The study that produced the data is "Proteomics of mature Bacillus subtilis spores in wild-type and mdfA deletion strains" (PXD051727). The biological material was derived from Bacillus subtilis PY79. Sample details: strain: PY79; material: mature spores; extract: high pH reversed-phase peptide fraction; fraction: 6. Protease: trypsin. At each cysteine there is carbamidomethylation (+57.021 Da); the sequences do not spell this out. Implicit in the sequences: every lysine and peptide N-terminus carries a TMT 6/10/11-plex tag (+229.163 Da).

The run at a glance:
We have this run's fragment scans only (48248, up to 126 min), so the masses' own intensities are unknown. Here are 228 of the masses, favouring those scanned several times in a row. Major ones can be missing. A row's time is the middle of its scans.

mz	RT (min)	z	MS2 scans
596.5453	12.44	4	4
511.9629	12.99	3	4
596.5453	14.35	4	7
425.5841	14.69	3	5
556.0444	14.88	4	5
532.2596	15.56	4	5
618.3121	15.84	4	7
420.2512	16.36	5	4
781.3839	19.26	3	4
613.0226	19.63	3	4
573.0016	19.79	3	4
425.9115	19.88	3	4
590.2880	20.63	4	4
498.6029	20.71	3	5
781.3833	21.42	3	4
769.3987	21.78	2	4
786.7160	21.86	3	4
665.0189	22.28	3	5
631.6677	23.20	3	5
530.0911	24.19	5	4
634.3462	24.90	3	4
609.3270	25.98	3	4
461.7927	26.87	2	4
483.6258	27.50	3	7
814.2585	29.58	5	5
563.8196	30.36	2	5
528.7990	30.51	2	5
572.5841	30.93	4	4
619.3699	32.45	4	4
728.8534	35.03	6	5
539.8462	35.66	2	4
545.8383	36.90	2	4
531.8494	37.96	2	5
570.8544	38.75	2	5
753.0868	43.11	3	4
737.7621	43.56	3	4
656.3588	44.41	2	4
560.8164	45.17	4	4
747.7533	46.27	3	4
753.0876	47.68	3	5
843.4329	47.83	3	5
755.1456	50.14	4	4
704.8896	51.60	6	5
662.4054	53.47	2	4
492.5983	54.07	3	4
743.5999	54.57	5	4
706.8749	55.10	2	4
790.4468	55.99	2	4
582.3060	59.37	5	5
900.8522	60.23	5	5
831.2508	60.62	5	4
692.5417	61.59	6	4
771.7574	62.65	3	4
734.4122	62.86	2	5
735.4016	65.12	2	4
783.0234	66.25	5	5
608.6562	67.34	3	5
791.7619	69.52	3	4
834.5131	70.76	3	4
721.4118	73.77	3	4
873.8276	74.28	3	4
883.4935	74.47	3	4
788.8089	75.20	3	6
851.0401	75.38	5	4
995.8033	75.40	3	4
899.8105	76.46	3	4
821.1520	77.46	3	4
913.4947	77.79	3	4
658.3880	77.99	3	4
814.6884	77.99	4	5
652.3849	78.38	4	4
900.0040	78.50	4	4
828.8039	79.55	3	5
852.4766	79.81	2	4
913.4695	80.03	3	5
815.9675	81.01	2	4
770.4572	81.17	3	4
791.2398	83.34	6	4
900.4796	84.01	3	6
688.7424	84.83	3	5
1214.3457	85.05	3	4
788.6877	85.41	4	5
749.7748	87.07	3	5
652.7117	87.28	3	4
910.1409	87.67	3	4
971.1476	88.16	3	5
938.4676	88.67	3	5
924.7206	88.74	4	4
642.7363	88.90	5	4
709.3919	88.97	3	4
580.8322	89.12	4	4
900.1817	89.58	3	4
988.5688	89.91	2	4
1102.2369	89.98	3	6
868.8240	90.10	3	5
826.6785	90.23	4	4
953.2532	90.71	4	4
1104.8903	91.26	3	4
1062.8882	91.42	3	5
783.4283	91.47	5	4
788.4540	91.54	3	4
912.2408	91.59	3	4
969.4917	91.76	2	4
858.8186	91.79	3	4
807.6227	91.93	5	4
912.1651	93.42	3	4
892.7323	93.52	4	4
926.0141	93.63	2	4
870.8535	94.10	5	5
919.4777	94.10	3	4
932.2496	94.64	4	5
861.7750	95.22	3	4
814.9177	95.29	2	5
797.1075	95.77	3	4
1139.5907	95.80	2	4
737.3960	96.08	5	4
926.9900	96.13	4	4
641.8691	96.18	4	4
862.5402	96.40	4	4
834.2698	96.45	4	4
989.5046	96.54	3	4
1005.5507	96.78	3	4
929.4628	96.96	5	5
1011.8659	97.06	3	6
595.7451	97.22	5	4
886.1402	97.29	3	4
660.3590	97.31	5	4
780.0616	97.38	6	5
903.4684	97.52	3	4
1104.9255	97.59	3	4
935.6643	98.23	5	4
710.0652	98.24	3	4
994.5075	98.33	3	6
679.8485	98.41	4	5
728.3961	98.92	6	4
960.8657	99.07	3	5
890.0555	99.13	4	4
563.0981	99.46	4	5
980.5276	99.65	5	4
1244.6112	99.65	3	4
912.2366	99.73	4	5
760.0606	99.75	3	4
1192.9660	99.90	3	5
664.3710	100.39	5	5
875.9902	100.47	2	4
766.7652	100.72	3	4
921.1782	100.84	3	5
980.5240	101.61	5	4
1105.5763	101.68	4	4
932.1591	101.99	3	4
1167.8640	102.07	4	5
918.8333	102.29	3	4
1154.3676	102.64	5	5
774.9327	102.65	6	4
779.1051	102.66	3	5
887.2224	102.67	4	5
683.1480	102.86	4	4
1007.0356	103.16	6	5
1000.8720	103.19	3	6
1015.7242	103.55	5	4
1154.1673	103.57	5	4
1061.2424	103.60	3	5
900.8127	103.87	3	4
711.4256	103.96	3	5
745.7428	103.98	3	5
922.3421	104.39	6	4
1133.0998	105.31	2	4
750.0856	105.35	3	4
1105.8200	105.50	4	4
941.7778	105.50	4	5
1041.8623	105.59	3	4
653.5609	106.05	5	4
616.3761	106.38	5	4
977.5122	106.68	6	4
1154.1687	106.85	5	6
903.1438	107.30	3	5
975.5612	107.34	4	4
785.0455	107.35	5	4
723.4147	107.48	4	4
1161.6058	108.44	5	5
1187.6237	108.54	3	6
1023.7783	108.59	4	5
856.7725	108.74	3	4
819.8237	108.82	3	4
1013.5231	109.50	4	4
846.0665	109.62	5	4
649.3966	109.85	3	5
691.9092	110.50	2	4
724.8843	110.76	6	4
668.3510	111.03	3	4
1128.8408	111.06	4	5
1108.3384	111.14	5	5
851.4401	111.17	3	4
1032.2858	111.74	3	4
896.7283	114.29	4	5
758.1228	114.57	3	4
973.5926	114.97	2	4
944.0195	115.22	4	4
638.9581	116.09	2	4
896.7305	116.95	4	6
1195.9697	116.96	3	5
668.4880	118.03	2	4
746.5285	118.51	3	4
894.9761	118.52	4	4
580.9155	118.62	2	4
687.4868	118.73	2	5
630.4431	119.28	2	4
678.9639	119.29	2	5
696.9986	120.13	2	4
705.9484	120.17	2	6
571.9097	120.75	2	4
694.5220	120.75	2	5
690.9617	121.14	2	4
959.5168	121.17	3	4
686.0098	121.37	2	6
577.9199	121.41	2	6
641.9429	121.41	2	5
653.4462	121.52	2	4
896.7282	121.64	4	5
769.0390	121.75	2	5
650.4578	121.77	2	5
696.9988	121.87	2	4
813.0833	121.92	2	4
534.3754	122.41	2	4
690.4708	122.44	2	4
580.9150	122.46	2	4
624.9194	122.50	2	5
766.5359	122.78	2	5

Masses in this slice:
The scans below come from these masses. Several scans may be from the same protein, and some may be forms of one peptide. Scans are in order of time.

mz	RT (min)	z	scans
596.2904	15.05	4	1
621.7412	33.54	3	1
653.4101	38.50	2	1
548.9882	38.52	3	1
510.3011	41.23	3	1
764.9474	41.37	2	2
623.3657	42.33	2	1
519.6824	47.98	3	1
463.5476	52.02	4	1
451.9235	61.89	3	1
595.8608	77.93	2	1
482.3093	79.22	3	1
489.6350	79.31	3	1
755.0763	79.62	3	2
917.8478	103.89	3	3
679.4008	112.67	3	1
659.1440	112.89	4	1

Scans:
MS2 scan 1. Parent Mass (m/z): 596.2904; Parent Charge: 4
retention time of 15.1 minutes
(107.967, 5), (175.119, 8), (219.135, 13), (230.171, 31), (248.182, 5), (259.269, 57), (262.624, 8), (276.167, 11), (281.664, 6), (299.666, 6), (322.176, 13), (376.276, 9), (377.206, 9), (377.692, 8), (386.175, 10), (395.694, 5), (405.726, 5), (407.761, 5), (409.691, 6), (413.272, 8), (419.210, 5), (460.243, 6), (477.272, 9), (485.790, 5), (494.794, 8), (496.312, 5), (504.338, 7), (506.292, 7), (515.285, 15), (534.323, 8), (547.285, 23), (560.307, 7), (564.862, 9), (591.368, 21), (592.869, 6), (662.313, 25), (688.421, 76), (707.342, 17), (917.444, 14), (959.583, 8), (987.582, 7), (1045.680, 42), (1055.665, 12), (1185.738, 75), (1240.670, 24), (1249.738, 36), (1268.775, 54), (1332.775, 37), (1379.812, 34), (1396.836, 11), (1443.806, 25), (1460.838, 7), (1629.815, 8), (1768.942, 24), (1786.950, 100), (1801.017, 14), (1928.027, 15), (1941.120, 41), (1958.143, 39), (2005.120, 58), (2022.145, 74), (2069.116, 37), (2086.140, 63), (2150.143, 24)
Top candidate: unassigned

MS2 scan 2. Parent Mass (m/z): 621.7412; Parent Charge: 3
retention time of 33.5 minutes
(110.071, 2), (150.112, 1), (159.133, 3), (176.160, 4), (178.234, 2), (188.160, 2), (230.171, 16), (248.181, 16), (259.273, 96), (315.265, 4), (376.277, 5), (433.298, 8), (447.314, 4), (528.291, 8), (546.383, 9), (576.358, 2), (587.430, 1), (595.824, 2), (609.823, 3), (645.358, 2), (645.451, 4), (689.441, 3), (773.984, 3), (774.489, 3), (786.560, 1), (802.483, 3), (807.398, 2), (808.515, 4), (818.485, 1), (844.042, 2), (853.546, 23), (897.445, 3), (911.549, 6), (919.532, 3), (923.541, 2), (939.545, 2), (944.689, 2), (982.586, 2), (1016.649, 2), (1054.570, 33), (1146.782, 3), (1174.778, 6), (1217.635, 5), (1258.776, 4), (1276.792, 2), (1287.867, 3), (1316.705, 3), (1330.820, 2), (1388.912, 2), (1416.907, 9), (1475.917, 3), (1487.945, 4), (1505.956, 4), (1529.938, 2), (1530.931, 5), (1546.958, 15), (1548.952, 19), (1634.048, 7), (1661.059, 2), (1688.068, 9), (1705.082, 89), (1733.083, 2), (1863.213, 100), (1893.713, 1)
Top candidate: KKTELEAK
Confidence: probable, 90%
Protein: Septum site-determining protein DivIVA (divIVA, P71021)
Ion assignments: 1863.213 precursor, 230.171 cleaved tag, 1416.907 b6, 1174.778 b4, 376.277 y1, 447.314 y2, 1258.776 y7-H2O, 1487.945 b7, 1146.782 a4, 689.441 y4, 1287.867 b5, 919.532 y6, 1388.912 a6, 1276.792 y7, 576.358 y3, 944.689 b2, 587.430 b1, 818.485 y5

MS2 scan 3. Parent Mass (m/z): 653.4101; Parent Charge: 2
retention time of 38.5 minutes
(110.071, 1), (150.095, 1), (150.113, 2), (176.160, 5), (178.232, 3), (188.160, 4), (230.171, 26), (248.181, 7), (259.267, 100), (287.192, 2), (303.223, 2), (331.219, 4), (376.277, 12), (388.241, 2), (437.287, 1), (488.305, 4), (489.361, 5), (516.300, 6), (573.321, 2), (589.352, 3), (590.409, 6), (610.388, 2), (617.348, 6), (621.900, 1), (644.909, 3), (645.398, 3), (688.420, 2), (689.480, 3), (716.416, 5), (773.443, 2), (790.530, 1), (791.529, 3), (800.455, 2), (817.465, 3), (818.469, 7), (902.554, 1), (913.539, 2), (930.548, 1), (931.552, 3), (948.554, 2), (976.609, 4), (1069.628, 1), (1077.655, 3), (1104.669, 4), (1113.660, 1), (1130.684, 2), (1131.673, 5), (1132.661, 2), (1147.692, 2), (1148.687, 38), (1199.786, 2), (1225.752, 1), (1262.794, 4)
Top candidate: TGQTVTLK
Confidence: confident, 99%
Protein: Probable cell division protein WhiA (whiA, O06975)
Ion assignments: 230.171 cleaved tag, 376.277 y1, 590.409 y3, 617.348 b4, 516.300 b3, 716.416 b5, 489.361 y2, 331.219 b1, 488.305 y7^2, 589.352 a4, 817.465 b6, 689.480 y4, 303.223 a1, 388.241 b2, 688.420 a5, 902.554 a7, 930.548 b7, 790.530 y5

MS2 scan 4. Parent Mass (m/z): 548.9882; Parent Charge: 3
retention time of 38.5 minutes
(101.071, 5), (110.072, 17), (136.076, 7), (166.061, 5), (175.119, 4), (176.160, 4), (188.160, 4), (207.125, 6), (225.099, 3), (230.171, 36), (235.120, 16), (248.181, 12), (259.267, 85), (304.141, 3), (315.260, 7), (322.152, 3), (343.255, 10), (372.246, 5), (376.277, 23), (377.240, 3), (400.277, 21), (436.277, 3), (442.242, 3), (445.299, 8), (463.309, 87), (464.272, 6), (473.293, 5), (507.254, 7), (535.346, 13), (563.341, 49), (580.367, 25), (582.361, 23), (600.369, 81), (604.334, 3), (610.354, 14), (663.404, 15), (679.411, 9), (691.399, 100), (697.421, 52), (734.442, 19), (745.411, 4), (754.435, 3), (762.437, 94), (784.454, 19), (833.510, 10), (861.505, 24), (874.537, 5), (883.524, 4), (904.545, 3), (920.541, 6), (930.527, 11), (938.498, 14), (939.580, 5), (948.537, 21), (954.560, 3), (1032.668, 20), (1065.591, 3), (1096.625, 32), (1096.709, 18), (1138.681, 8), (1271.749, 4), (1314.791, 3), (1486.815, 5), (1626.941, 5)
Top candidate: LGYQAVSPHSK
Confidence: confident, 99%
Protein: Quinol oxidase subunit 2 (qoxA, P34957)
Ion assignments: 691.399 b4, 762.437 b5, 463.309 y2, 600.369 y3, 697.421 y4, 563.341 b3, 230.171 cleaved tag, 861.505 b6, 376.277 y1, 582.361 y3-H2O, 948.537 b7, 400.277 b2, 784.454 y5, 734.442 a5, 110.072 imm. H, 235.120 int PH, 663.404 a4, 535.346 a3, 930.527 b7-H2O, 343.255 b1, 833.510 a6, 679.411 y4-H2O, 445.299 y2-H2O, 136.076 imm. Y, 315.260 a1, 207.125 int PH-CO, 920.541 a7, 101.071 imm. Q, 745.411 b5-NH3, 883.524 y6, 304.141 int SPH-H2O, 954.560 y7, 225.099 int HS, 1065.591 y8-NH3, 322.152 int SPH

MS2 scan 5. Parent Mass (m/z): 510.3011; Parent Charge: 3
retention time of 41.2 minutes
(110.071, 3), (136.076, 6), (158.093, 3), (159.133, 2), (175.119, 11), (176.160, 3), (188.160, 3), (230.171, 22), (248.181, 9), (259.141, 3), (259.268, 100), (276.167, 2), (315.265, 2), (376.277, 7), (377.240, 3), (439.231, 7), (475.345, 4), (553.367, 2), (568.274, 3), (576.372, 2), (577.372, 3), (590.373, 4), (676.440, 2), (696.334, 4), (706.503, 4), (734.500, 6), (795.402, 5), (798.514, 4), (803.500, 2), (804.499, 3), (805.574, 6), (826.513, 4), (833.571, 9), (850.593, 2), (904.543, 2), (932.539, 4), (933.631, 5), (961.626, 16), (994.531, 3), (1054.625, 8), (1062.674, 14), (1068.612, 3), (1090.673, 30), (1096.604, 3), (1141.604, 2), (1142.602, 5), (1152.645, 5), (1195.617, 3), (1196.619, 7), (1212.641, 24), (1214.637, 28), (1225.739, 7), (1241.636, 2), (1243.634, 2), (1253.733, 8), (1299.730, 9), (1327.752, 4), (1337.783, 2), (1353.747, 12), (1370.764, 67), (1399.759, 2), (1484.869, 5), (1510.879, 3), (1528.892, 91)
Top candidate: FKVQEYTR
Confidence: confident, 99%
Protein: Small ribosomal subunit protein uS14B (rpsN1, P12878)
Ion assignments: 1528.892 precursor, 1090.673 b5, 230.171 cleaved tag, 961.626 b4, 1062.674 a5, 175.119 y1, 833.571 b3, 1253.733 b6, 1225.739 a6, 439.231 y3, 734.500 b2, 805.574 a3, 136.076 imm. Y, 933.631 a4, 795.402 y6, 696.334 y5, 706.503 a2, 158.093 y1-NH3, 259.141 y2-NH3, 568.274 y4, 377.240 b1, 276.167 y2

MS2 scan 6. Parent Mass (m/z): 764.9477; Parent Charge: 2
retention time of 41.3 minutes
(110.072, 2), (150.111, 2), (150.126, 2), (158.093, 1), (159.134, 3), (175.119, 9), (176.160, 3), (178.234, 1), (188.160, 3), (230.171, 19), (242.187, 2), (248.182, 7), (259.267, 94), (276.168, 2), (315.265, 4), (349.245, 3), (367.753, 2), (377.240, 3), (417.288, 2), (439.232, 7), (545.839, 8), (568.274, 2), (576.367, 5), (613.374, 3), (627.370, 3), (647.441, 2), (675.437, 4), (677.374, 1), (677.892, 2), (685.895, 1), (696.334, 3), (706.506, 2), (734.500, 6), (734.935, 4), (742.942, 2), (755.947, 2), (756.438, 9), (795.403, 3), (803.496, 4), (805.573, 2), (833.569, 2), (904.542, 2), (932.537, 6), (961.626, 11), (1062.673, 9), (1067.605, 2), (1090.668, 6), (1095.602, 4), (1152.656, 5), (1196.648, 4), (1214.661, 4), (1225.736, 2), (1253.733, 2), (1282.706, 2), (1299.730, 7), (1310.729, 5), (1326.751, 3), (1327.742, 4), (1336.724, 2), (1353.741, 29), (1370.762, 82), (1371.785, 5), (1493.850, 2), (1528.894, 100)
Same neutral mass as scan 5, in a different charge state and at about the same time. Recurring here: that scan's b5, b6, y1, y2, y3, y4, y5 and y6.
Top candidate: FKVQEYTR
Confidence: confident, 99%
Protein: Small ribosomal subunit protein uS14B (rpsN1, P12878)
Ion assignments: 1528.894 precursor, 230.171 cleaved tag, 961.626 b4, 756.438 precursor-NH3^2, 175.119 y1, 1062.673 a5, 545.839 b5^2, 439.232 y3, 1090.668 b5, 734.500 b2, 1152.656 y7, 795.403 y6, 627.370 b6^2, 377.240 b1, 349.245 a1, 696.334 y5, 833.569 b3, 706.506 a2, 1253.733 b6, 568.274 y4, 805.573 a3, 1225.736 a6, 677.892 b7^2, 276.168 y2, 755.947 precursor-H2O^2, 158.093 y1-NH3

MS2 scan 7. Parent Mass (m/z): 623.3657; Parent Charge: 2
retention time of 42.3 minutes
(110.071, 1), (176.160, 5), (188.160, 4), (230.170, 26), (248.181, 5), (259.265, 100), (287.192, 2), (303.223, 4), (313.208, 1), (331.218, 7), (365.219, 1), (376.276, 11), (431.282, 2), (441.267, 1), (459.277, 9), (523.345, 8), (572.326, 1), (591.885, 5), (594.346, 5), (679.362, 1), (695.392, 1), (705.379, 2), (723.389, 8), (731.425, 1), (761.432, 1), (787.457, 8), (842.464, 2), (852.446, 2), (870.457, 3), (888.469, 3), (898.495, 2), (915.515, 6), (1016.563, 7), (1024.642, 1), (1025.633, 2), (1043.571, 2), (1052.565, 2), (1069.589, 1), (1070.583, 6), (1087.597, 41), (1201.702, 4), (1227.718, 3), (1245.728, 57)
Top candidate: TQNEAPK
Confidence: probable, 90%
Protein: Quinol oxidase subunit 2 (qoxA, P34957)
Ion assignments: 1245.728 precursor, 230.170 cleaved tag, 376.276 y1, 459.277 b2, 787.457 y5, 331.218 b1, 915.515 y6, 303.223 a1, 870.457 b6, 431.282 a2, 842.464 a6, 898.495 y6-NH3, 852.446 b6-H2O, 441.267 b2-H2O

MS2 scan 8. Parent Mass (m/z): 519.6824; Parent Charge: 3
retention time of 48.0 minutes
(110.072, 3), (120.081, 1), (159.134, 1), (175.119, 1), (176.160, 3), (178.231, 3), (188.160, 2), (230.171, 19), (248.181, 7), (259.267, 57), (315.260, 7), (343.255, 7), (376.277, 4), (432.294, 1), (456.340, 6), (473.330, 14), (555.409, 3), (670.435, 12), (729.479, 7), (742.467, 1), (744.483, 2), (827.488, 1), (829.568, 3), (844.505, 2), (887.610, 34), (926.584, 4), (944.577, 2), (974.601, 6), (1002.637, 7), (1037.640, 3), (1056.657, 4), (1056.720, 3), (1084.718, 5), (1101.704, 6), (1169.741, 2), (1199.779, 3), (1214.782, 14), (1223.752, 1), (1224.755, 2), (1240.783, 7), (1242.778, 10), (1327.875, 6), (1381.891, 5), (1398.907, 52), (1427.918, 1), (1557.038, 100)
Top candidate: ILVN[Deamidated]GKPK
Confidence: confident, 99%
Protein: Large ribosomal subunit protein bL28 (rpmB, P37807)
Ion assignments: 1557.038 precursor, 887.610 y4, 230.171 cleaved tag, 1214.782 y7, 473.330 y2, 670.435 b4, 1002.637 y5, 343.255 b1, 315.260 a1, 456.340 b2, 1101.704 y6, 1084.718 b6, 376.277 y1, 555.409 b3, 1056.720 a6

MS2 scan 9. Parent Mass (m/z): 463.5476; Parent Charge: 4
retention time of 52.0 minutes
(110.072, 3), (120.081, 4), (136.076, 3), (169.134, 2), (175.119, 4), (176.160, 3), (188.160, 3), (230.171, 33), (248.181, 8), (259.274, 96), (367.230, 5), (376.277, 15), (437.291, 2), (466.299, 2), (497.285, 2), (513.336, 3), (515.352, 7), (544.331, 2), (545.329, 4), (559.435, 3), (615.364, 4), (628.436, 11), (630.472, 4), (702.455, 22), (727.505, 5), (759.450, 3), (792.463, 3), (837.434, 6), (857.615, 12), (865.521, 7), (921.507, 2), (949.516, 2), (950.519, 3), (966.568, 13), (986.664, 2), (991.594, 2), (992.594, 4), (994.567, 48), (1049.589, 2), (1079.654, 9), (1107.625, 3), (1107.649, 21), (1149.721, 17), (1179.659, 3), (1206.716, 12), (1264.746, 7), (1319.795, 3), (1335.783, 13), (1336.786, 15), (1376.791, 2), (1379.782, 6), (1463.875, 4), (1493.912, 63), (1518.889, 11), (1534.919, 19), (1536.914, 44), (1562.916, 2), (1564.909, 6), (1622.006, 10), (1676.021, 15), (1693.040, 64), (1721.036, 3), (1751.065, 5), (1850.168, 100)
Top candidate: KDYEIVLRK
Confidence: confident, 99%
Protein: Septum site-determining protein DivIVA (divIVA, P71021)
Ion assignments: 994.567 b4, 230.171 cleaved tag, 702.455 b2, 1107.649 b5, 1149.721 y7, 376.277 y1, 966.568 a4, 1206.716 b6, 857.615 y5, 628.436 y3-NH3, 1079.654 a5, 515.352 y2-NH3, 1264.746 y8, 865.521 b3, 727.505 y4-NH3, 1319.795 b7, 136.076 imm. Y, 559.435 a1, 986.664 y6

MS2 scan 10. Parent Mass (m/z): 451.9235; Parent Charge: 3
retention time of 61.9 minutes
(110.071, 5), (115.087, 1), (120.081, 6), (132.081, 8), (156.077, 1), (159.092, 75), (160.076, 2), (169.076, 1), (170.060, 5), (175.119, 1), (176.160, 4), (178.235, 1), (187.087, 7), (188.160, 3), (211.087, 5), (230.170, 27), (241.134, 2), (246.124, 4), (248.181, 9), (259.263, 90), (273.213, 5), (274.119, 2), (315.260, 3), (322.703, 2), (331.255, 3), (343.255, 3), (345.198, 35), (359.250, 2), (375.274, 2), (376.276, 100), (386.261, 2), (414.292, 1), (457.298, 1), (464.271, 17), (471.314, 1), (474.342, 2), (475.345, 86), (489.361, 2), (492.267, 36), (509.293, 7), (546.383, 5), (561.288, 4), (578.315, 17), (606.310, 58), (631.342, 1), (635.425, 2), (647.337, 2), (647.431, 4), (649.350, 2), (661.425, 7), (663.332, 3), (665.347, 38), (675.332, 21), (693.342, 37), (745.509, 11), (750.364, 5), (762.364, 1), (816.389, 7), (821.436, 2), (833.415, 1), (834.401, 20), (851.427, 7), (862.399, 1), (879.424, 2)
Top candidate: DFNSWVK
Confidence: confident, 99%
Protein: Quinol oxidase subunit 2 (qoxA, P34957)
Ion assignments: 376.276 y1, 475.345 y2, 159.092 imm. W, 606.310 b3, 665.347 a4, 693.342 b4, 492.267 b2, 345.198 b1, 230.170 cleaved tag, 675.332 b4-H2O, 464.271 a2, 578.315 a3, 661.425 y3, 851.427 a5, 120.081 imm. F, 246.124 int SW-CO, 359.250 y1-NH3, 274.119 int SW, 879.424 b5, 322.703 y3-NH3^2, 862.399 b5-NH3

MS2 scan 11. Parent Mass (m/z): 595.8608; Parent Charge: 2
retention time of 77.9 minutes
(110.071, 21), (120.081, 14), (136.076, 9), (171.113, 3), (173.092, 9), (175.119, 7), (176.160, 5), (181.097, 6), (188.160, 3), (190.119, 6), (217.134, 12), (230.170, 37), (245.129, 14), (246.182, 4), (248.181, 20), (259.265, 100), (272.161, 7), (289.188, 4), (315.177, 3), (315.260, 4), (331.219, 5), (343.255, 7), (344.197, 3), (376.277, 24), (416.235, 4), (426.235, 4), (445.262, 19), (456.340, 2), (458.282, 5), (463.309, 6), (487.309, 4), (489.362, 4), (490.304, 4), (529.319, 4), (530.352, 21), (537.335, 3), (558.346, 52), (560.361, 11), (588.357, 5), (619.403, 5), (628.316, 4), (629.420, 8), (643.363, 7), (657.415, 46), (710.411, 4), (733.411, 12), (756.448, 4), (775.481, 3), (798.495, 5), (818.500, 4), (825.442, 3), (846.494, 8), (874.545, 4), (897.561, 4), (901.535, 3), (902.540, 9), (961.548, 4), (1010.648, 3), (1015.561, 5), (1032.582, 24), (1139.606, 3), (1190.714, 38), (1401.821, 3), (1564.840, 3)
Top candidate: GEIFGLLGR
Confidence: probable, 90%
Protein: ABC transporter ATP-binding protein YtrB (ytrB, O34641)
Ion assignments: 1190.714 precursor, 230.170 cleaved tag, 120.081 imm. F, 733.411 b5, 846.494 b6, 175.119 y1, 818.500 a6, 529.319 b3, 416.235 b2, 775.481 y7

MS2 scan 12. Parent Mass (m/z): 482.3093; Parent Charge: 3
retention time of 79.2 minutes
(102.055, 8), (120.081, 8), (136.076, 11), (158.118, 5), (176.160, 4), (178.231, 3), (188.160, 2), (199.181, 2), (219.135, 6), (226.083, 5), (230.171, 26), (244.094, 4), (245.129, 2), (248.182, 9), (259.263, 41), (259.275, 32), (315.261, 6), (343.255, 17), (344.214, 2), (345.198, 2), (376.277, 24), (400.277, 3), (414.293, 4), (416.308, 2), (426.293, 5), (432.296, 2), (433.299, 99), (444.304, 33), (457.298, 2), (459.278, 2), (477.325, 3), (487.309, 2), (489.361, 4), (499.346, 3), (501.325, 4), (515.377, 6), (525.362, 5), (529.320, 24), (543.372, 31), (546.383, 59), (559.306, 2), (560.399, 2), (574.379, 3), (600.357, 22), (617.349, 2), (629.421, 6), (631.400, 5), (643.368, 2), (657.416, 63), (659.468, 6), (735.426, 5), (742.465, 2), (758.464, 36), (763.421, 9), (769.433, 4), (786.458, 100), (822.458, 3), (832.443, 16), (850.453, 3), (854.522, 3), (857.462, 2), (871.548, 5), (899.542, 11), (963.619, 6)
Top candidate: LTVNELLGK
Confidence: confident, 99%
Protein: UPF0702 transmembrane protein YkjA (ykjA, P49853)
Ion assignments: 786.458 b5, 433.299 y2, 657.416 b4, 546.383 y3, 758.464 a5, 444.304 b2, 543.372 b3, 230.171 cleaved tag, 376.277 y1, 343.255 b1, 899.542 b6, 102.055 imm. E, 629.421 a4, 315.261 a1, 659.468 y4, 515.377 a3, 426.293 b2-H2O, 525.362 b3-H2O, 226.083 int NE-H2O, 871.548 a6, 769.433 b5-NH3, 244.094 int NE, 416.308 a2

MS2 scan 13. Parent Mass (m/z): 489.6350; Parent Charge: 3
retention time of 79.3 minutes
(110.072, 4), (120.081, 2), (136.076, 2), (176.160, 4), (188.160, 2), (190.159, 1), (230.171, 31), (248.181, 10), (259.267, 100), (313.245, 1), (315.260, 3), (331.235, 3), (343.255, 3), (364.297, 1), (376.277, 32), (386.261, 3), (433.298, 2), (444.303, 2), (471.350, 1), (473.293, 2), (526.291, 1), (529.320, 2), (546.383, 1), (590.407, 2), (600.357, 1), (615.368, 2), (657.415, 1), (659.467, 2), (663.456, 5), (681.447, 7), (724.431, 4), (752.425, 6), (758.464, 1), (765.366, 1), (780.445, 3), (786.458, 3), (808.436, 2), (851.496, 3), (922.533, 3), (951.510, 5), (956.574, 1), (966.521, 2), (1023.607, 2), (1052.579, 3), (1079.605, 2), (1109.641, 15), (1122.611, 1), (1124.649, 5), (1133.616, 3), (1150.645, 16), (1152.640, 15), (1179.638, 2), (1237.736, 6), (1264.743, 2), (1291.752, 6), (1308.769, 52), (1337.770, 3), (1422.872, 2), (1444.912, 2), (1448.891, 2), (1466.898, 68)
Top candidate: LTVNELLGK with a sodium ion in place of a proton (+21.982 Da); the site is not settled
Confidence: possible, 40%
Runners-up: another sequence or form [possible, 60%]
Protein: UPF0702 transmembrane protein YkjA (ykjA, P49853), if the peptide is right
Ion assignments: 1466.898 precursor, 376.277 y1, 230.171 cleaved tag, 1124.649 y8, 315.260 a1, 343.255 b1, 780.445 a5, 659.467 y4, 433.298 y2, 808.436 b5, 444.303 b2, 1023.607 y7, 657.415 b4, 546.383 y3

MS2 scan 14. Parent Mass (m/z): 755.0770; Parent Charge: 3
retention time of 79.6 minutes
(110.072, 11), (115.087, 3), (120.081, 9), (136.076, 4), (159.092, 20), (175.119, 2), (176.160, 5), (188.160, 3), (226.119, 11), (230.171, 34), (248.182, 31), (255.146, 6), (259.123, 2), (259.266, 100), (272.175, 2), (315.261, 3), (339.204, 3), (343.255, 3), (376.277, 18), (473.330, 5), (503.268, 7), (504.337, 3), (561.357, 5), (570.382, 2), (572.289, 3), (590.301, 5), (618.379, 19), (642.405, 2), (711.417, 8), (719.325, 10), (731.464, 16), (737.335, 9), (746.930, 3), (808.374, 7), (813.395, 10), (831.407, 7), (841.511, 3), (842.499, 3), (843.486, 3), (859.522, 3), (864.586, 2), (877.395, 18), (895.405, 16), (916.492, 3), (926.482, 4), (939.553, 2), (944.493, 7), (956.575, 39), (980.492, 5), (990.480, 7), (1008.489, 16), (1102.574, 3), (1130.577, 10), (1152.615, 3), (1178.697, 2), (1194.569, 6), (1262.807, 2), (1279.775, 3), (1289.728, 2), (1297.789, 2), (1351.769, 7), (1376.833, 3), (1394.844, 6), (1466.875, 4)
Top candidate: SADSM[Oxidation]ASLWIPQLGGQK
Confidence: confident, 99%
Protein: Quinol oxidase subunit 2 (qoxA, P34957)
Ion assignments: 956.575 y7, 230.171 cleaved tag, 159.092 imm. W, 618.379 y4, 376.277 y1, 877.395 b7-H2O, 731.464 y5, 1008.489 b8, 895.405 b7, 226.119 int PQ, 1130.577 b9-CH4SO, 719.325 b5-H2O, 737.335 b5, 831.407 b7-CH4SO, 990.480 b8-H2O, 944.493 b8-CH4SO, 503.268 b3, 808.374 b6, 1194.569 b9, 561.357 y3, 590.301 b4, 980.492 a8, 572.289 b4-H2O, 859.522 y6, 504.337 y2, 842.499 y6-NH3, 339.204 int IPQ, 939.553 y7-NH3

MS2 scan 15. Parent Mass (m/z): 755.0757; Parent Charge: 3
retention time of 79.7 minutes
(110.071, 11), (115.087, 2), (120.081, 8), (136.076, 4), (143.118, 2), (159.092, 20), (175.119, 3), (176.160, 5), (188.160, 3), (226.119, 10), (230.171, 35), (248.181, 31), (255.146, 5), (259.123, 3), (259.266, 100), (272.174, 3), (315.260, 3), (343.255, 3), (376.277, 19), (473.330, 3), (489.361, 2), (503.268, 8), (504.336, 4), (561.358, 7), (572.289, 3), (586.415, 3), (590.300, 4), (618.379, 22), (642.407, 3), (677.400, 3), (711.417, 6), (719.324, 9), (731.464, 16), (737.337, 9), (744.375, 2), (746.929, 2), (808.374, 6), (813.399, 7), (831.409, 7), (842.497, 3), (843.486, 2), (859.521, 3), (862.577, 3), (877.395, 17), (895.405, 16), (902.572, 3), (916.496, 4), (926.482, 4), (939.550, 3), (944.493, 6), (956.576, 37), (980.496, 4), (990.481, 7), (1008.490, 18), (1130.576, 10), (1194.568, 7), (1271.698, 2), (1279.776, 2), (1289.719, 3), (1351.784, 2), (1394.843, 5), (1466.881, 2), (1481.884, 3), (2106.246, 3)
Same precursor as scan 14 and at about the same time. Recurring here: scan 14's b9, y1, y2, y3, y4, y5, y6 and y7.
Top candidate: SADSM[Oxidation]ASLWIPQLGGQK
Confidence: confident, 99%
Protein: Quinol oxidase subunit 2 (qoxA, P34957)
Ion assignments: 956.576 y7, 230.171 cleaved tag, 618.379 y4, 159.092 imm. W, 376.277 y1, 1008.490 b8, 877.395 b7-H2O, 895.405 b7, 731.464 y5, 226.119 int PQ, 1130.576 b9-CH4SO, 719.324 b5-H2O, 737.337 b5, 503.268 b3, 831.409 b7-CH4SO, 990.481 b8-H2O, 561.358 y3, 1194.568 b9, 808.374 b6, 944.493 b8-CH4SO, 590.300 b4, 980.496 a8, 504.336 y2, 859.521 y6, 572.289 b4-H2O, 842.497 y6-NH3, 939.550 y7-NH3, 744.375 b6-CH4SO

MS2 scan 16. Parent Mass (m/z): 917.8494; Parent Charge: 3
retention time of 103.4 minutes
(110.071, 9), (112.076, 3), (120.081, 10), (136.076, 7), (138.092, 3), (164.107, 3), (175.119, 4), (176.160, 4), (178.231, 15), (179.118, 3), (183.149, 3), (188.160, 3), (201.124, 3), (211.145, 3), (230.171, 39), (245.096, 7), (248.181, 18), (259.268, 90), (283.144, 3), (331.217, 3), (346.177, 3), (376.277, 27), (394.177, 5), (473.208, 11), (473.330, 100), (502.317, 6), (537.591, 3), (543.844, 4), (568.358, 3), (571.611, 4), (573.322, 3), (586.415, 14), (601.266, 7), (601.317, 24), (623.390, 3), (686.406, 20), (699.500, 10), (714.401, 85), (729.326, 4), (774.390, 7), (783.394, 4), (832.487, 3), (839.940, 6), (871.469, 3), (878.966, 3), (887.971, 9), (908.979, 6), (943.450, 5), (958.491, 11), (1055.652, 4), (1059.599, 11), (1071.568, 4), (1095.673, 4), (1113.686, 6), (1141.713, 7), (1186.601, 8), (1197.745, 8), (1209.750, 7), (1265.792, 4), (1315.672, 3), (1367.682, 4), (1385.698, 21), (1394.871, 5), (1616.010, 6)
Top candidate: EQNIPM[Oxidation]LDQAGVFYTVLIPK isolated at M+1
Confidence: confident, 98%
Protein: ABC transporter ATP-binding protein YtrB (ytrB, O34641)
Ion assignments: 473.330 y2, 714.401 b4, 230.171 cleaved tag, 376.277 y1, 601.317 b3, 1385.698 b10, 686.406 a4, 586.415 y3, 958.491 b6, 473.208 int PM[Oxidation]LD, 699.500 y4, 120.081 imm. F, 1186.601 b8, 601.266 int PM[Oxidation]LDQ, 136.076 imm. Y, 1209.750 y8, 245.096 int PM[Oxidation], 1367.682 b10-H2O, 1071.568 b7, 201.124 int TV, 211.145 int IP, 573.322 a3, 331.217 a1, 183.149 int IP-CO

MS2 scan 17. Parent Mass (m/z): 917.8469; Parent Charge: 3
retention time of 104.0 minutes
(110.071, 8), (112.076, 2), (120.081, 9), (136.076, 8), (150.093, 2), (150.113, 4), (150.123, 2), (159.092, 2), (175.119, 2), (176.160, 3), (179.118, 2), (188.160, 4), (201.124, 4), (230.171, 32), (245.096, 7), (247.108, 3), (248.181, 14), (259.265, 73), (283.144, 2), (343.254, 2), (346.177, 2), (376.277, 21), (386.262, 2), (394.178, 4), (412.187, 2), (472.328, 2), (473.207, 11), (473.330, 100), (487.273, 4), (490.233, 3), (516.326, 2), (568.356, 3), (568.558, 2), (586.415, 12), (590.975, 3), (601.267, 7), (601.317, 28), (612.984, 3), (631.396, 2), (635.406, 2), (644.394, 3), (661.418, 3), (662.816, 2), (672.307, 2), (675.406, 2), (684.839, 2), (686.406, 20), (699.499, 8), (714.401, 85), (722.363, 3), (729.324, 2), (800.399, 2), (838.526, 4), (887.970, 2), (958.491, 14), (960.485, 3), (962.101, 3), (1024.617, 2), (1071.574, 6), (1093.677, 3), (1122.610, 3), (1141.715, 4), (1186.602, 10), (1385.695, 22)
Top candidate: EQNIPM[Oxidation]LDQAGVFYTVLIPK isolated at M+1
Confidence: probable, 95%
Protein: ABC transporter ATP-binding protein YtrB (ytrB, O34641)
Ion assignments: 473.330 y2, 714.401 b4, 230.171 cleaved tag, 601.317 b3, 1385.695 b10, 376.277 y1, 686.406 a4, 958.491 b6, 586.415 y3, 473.207 int PM[Oxidation]LD, 1186.602 b8, 120.081 imm. F, 699.499 y4, 136.076 imm. Y, 601.267 int PM[Oxidation]LDQ, 245.096 int PM[Oxidation], 1071.574 b7, 394.178 int FYT-H2O, 487.273 b2, 201.124 int TV, 1122.610 b8-CH4SO, 672.307 int PM[Oxidation]LDQA, 412.187 int FYT

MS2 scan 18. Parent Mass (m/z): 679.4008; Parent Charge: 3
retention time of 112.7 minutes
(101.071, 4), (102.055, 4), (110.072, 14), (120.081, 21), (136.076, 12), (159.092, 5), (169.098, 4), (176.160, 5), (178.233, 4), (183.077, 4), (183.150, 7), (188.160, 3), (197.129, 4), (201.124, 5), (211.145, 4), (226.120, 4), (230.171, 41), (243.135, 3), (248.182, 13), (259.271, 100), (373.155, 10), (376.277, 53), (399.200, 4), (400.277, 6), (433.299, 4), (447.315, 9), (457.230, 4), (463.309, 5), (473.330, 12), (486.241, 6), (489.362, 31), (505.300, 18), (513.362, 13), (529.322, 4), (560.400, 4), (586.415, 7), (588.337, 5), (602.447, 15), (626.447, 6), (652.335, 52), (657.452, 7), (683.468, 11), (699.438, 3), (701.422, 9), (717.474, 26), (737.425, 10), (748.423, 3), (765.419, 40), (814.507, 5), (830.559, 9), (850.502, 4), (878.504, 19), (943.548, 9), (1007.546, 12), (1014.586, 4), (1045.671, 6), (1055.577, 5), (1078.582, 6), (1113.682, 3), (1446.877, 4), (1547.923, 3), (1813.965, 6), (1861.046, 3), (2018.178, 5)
Top candidate: FQM[Oxidation]LIEAQLDLLK
Confidence: confident, 99%
Protein: Septum site-determining protein DivIVA (divIVA, P71021)
Ion assignments: 376.277 y1, 652.335 b3, 230.171 cleaved tag, 765.419 b4, 489.362 y2, 717.474 y4, 120.081 imm. F, 878.504 b5, 505.300 b2, 602.447 y3, 1007.546 b6, 737.425 a4, 701.422 b4-CH4SO, 943.548 b6-CH4SO, 830.559 y5, 1078.582 b7, 814.507 b5-CH4SO, 588.337 b3-CH4SO, 1014.586 b7-CH4SO, 101.071 imm. Q, 102.055 imm. E, 243.135 int IE

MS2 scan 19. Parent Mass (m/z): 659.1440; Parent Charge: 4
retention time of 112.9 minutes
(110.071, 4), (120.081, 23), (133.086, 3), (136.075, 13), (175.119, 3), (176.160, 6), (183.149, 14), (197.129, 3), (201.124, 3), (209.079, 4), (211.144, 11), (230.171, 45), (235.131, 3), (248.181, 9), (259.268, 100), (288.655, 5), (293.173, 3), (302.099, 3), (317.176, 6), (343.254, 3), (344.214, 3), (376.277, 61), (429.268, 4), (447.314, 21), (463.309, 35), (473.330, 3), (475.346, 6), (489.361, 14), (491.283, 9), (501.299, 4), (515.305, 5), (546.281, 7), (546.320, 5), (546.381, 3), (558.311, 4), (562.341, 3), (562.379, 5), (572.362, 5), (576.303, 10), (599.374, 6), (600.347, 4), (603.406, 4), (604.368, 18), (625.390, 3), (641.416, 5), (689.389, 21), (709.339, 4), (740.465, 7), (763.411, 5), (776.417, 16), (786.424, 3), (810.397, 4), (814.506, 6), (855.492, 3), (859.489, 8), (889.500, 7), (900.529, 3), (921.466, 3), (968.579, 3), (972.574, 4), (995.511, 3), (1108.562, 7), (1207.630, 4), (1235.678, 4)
Top candidate: NFIPIPLILDGEILDHNLK isolated at M+1
Confidence: confident, 99%
Protein: UPF0702 transmembrane protein YkjA (ykjA, P49853)
Ion assignments: 376.277 y1, 230.171 cleaved tag, 120.081 imm. F, 604.368 b3, 489.361 y2, 491.283 b2, 740.465 y4, 814.506 b5, 110.071 imm. H, 603.406 y3, 302.099 int DGE, 344.214 b1, 968.579 y6, 855.492 y5

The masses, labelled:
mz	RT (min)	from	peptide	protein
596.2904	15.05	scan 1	unassigned	-
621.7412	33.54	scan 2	KKTELEAK	divIVA
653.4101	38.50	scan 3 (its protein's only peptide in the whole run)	TGQTVTLK	whiA (rests on one peptide)
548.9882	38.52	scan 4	LGYQAVSPHSK	qoxA
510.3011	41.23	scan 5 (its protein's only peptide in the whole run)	FKVQEYTR	rpsN1 (rests on one peptide)
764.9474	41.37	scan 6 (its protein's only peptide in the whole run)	FKVQEYTR	rpsN1 (rests on one peptide)
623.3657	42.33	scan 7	TQNEAPK	qoxA
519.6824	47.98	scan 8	ILVN[Deamidated]GKPK	rpmB
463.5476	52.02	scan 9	KDYEIVLRK	divIVA
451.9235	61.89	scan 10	DFNSWVK	qoxA
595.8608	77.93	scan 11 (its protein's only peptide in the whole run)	GEIFGLLGR	ytrB (rests on one peptide)
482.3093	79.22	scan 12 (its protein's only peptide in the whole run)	LTVNELLGK	ykjA (rests on one peptide)
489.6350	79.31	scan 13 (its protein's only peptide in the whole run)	LTVNELLGK with a sodium ion in place of a proton (+21.982 Da) (unlocalised) (only a guess)	ykjA, if the peptide is right (rests on one peptide)
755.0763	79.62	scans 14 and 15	SADSM[Oxidation]ASLWIPQLGGQK	qoxA
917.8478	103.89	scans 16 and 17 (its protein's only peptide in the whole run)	EQNIPM[Oxidation]LDQAGVFYTVLIPK isolated at M+1	ytrB (rests on one peptide)
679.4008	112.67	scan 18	FQM[Oxidation]LIEAQLDLLK	divIVA
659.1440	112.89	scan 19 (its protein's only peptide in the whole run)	NFIPIPLILDGEILDHNLK isolated at M+1	ykjA (rests on one peptide)

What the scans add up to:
- Scans 2, 9 and 18: 3 peptides of Septum site-determining protein DivIVA (divIVA, P71021). These scans cover residues 34-49 and 132-144 of its 164 residues.
- Scans 4, 7, 10, 14 and 15: 4 peptides of Quinol oxidase subunit 2 (qoxA, P34957). These scans cover residues 171-187, 233-239, 241-247 and 291-301 of its 321 residues.
- Scans 11, 16 and 17: 2 peptides of ABC transporter ATP-binding protein YtrB (ytrB, O34641). These scans cover residues 27-35 and 235-254 of its 292 residues.
- Scans 12 and 19: 2 peptides of UPF0702 transmembrane protein YkjA (ykjA, P49853). These scans cover residues 111-119 and 165-183 of its 243 residues. Scan 13 may belong here too.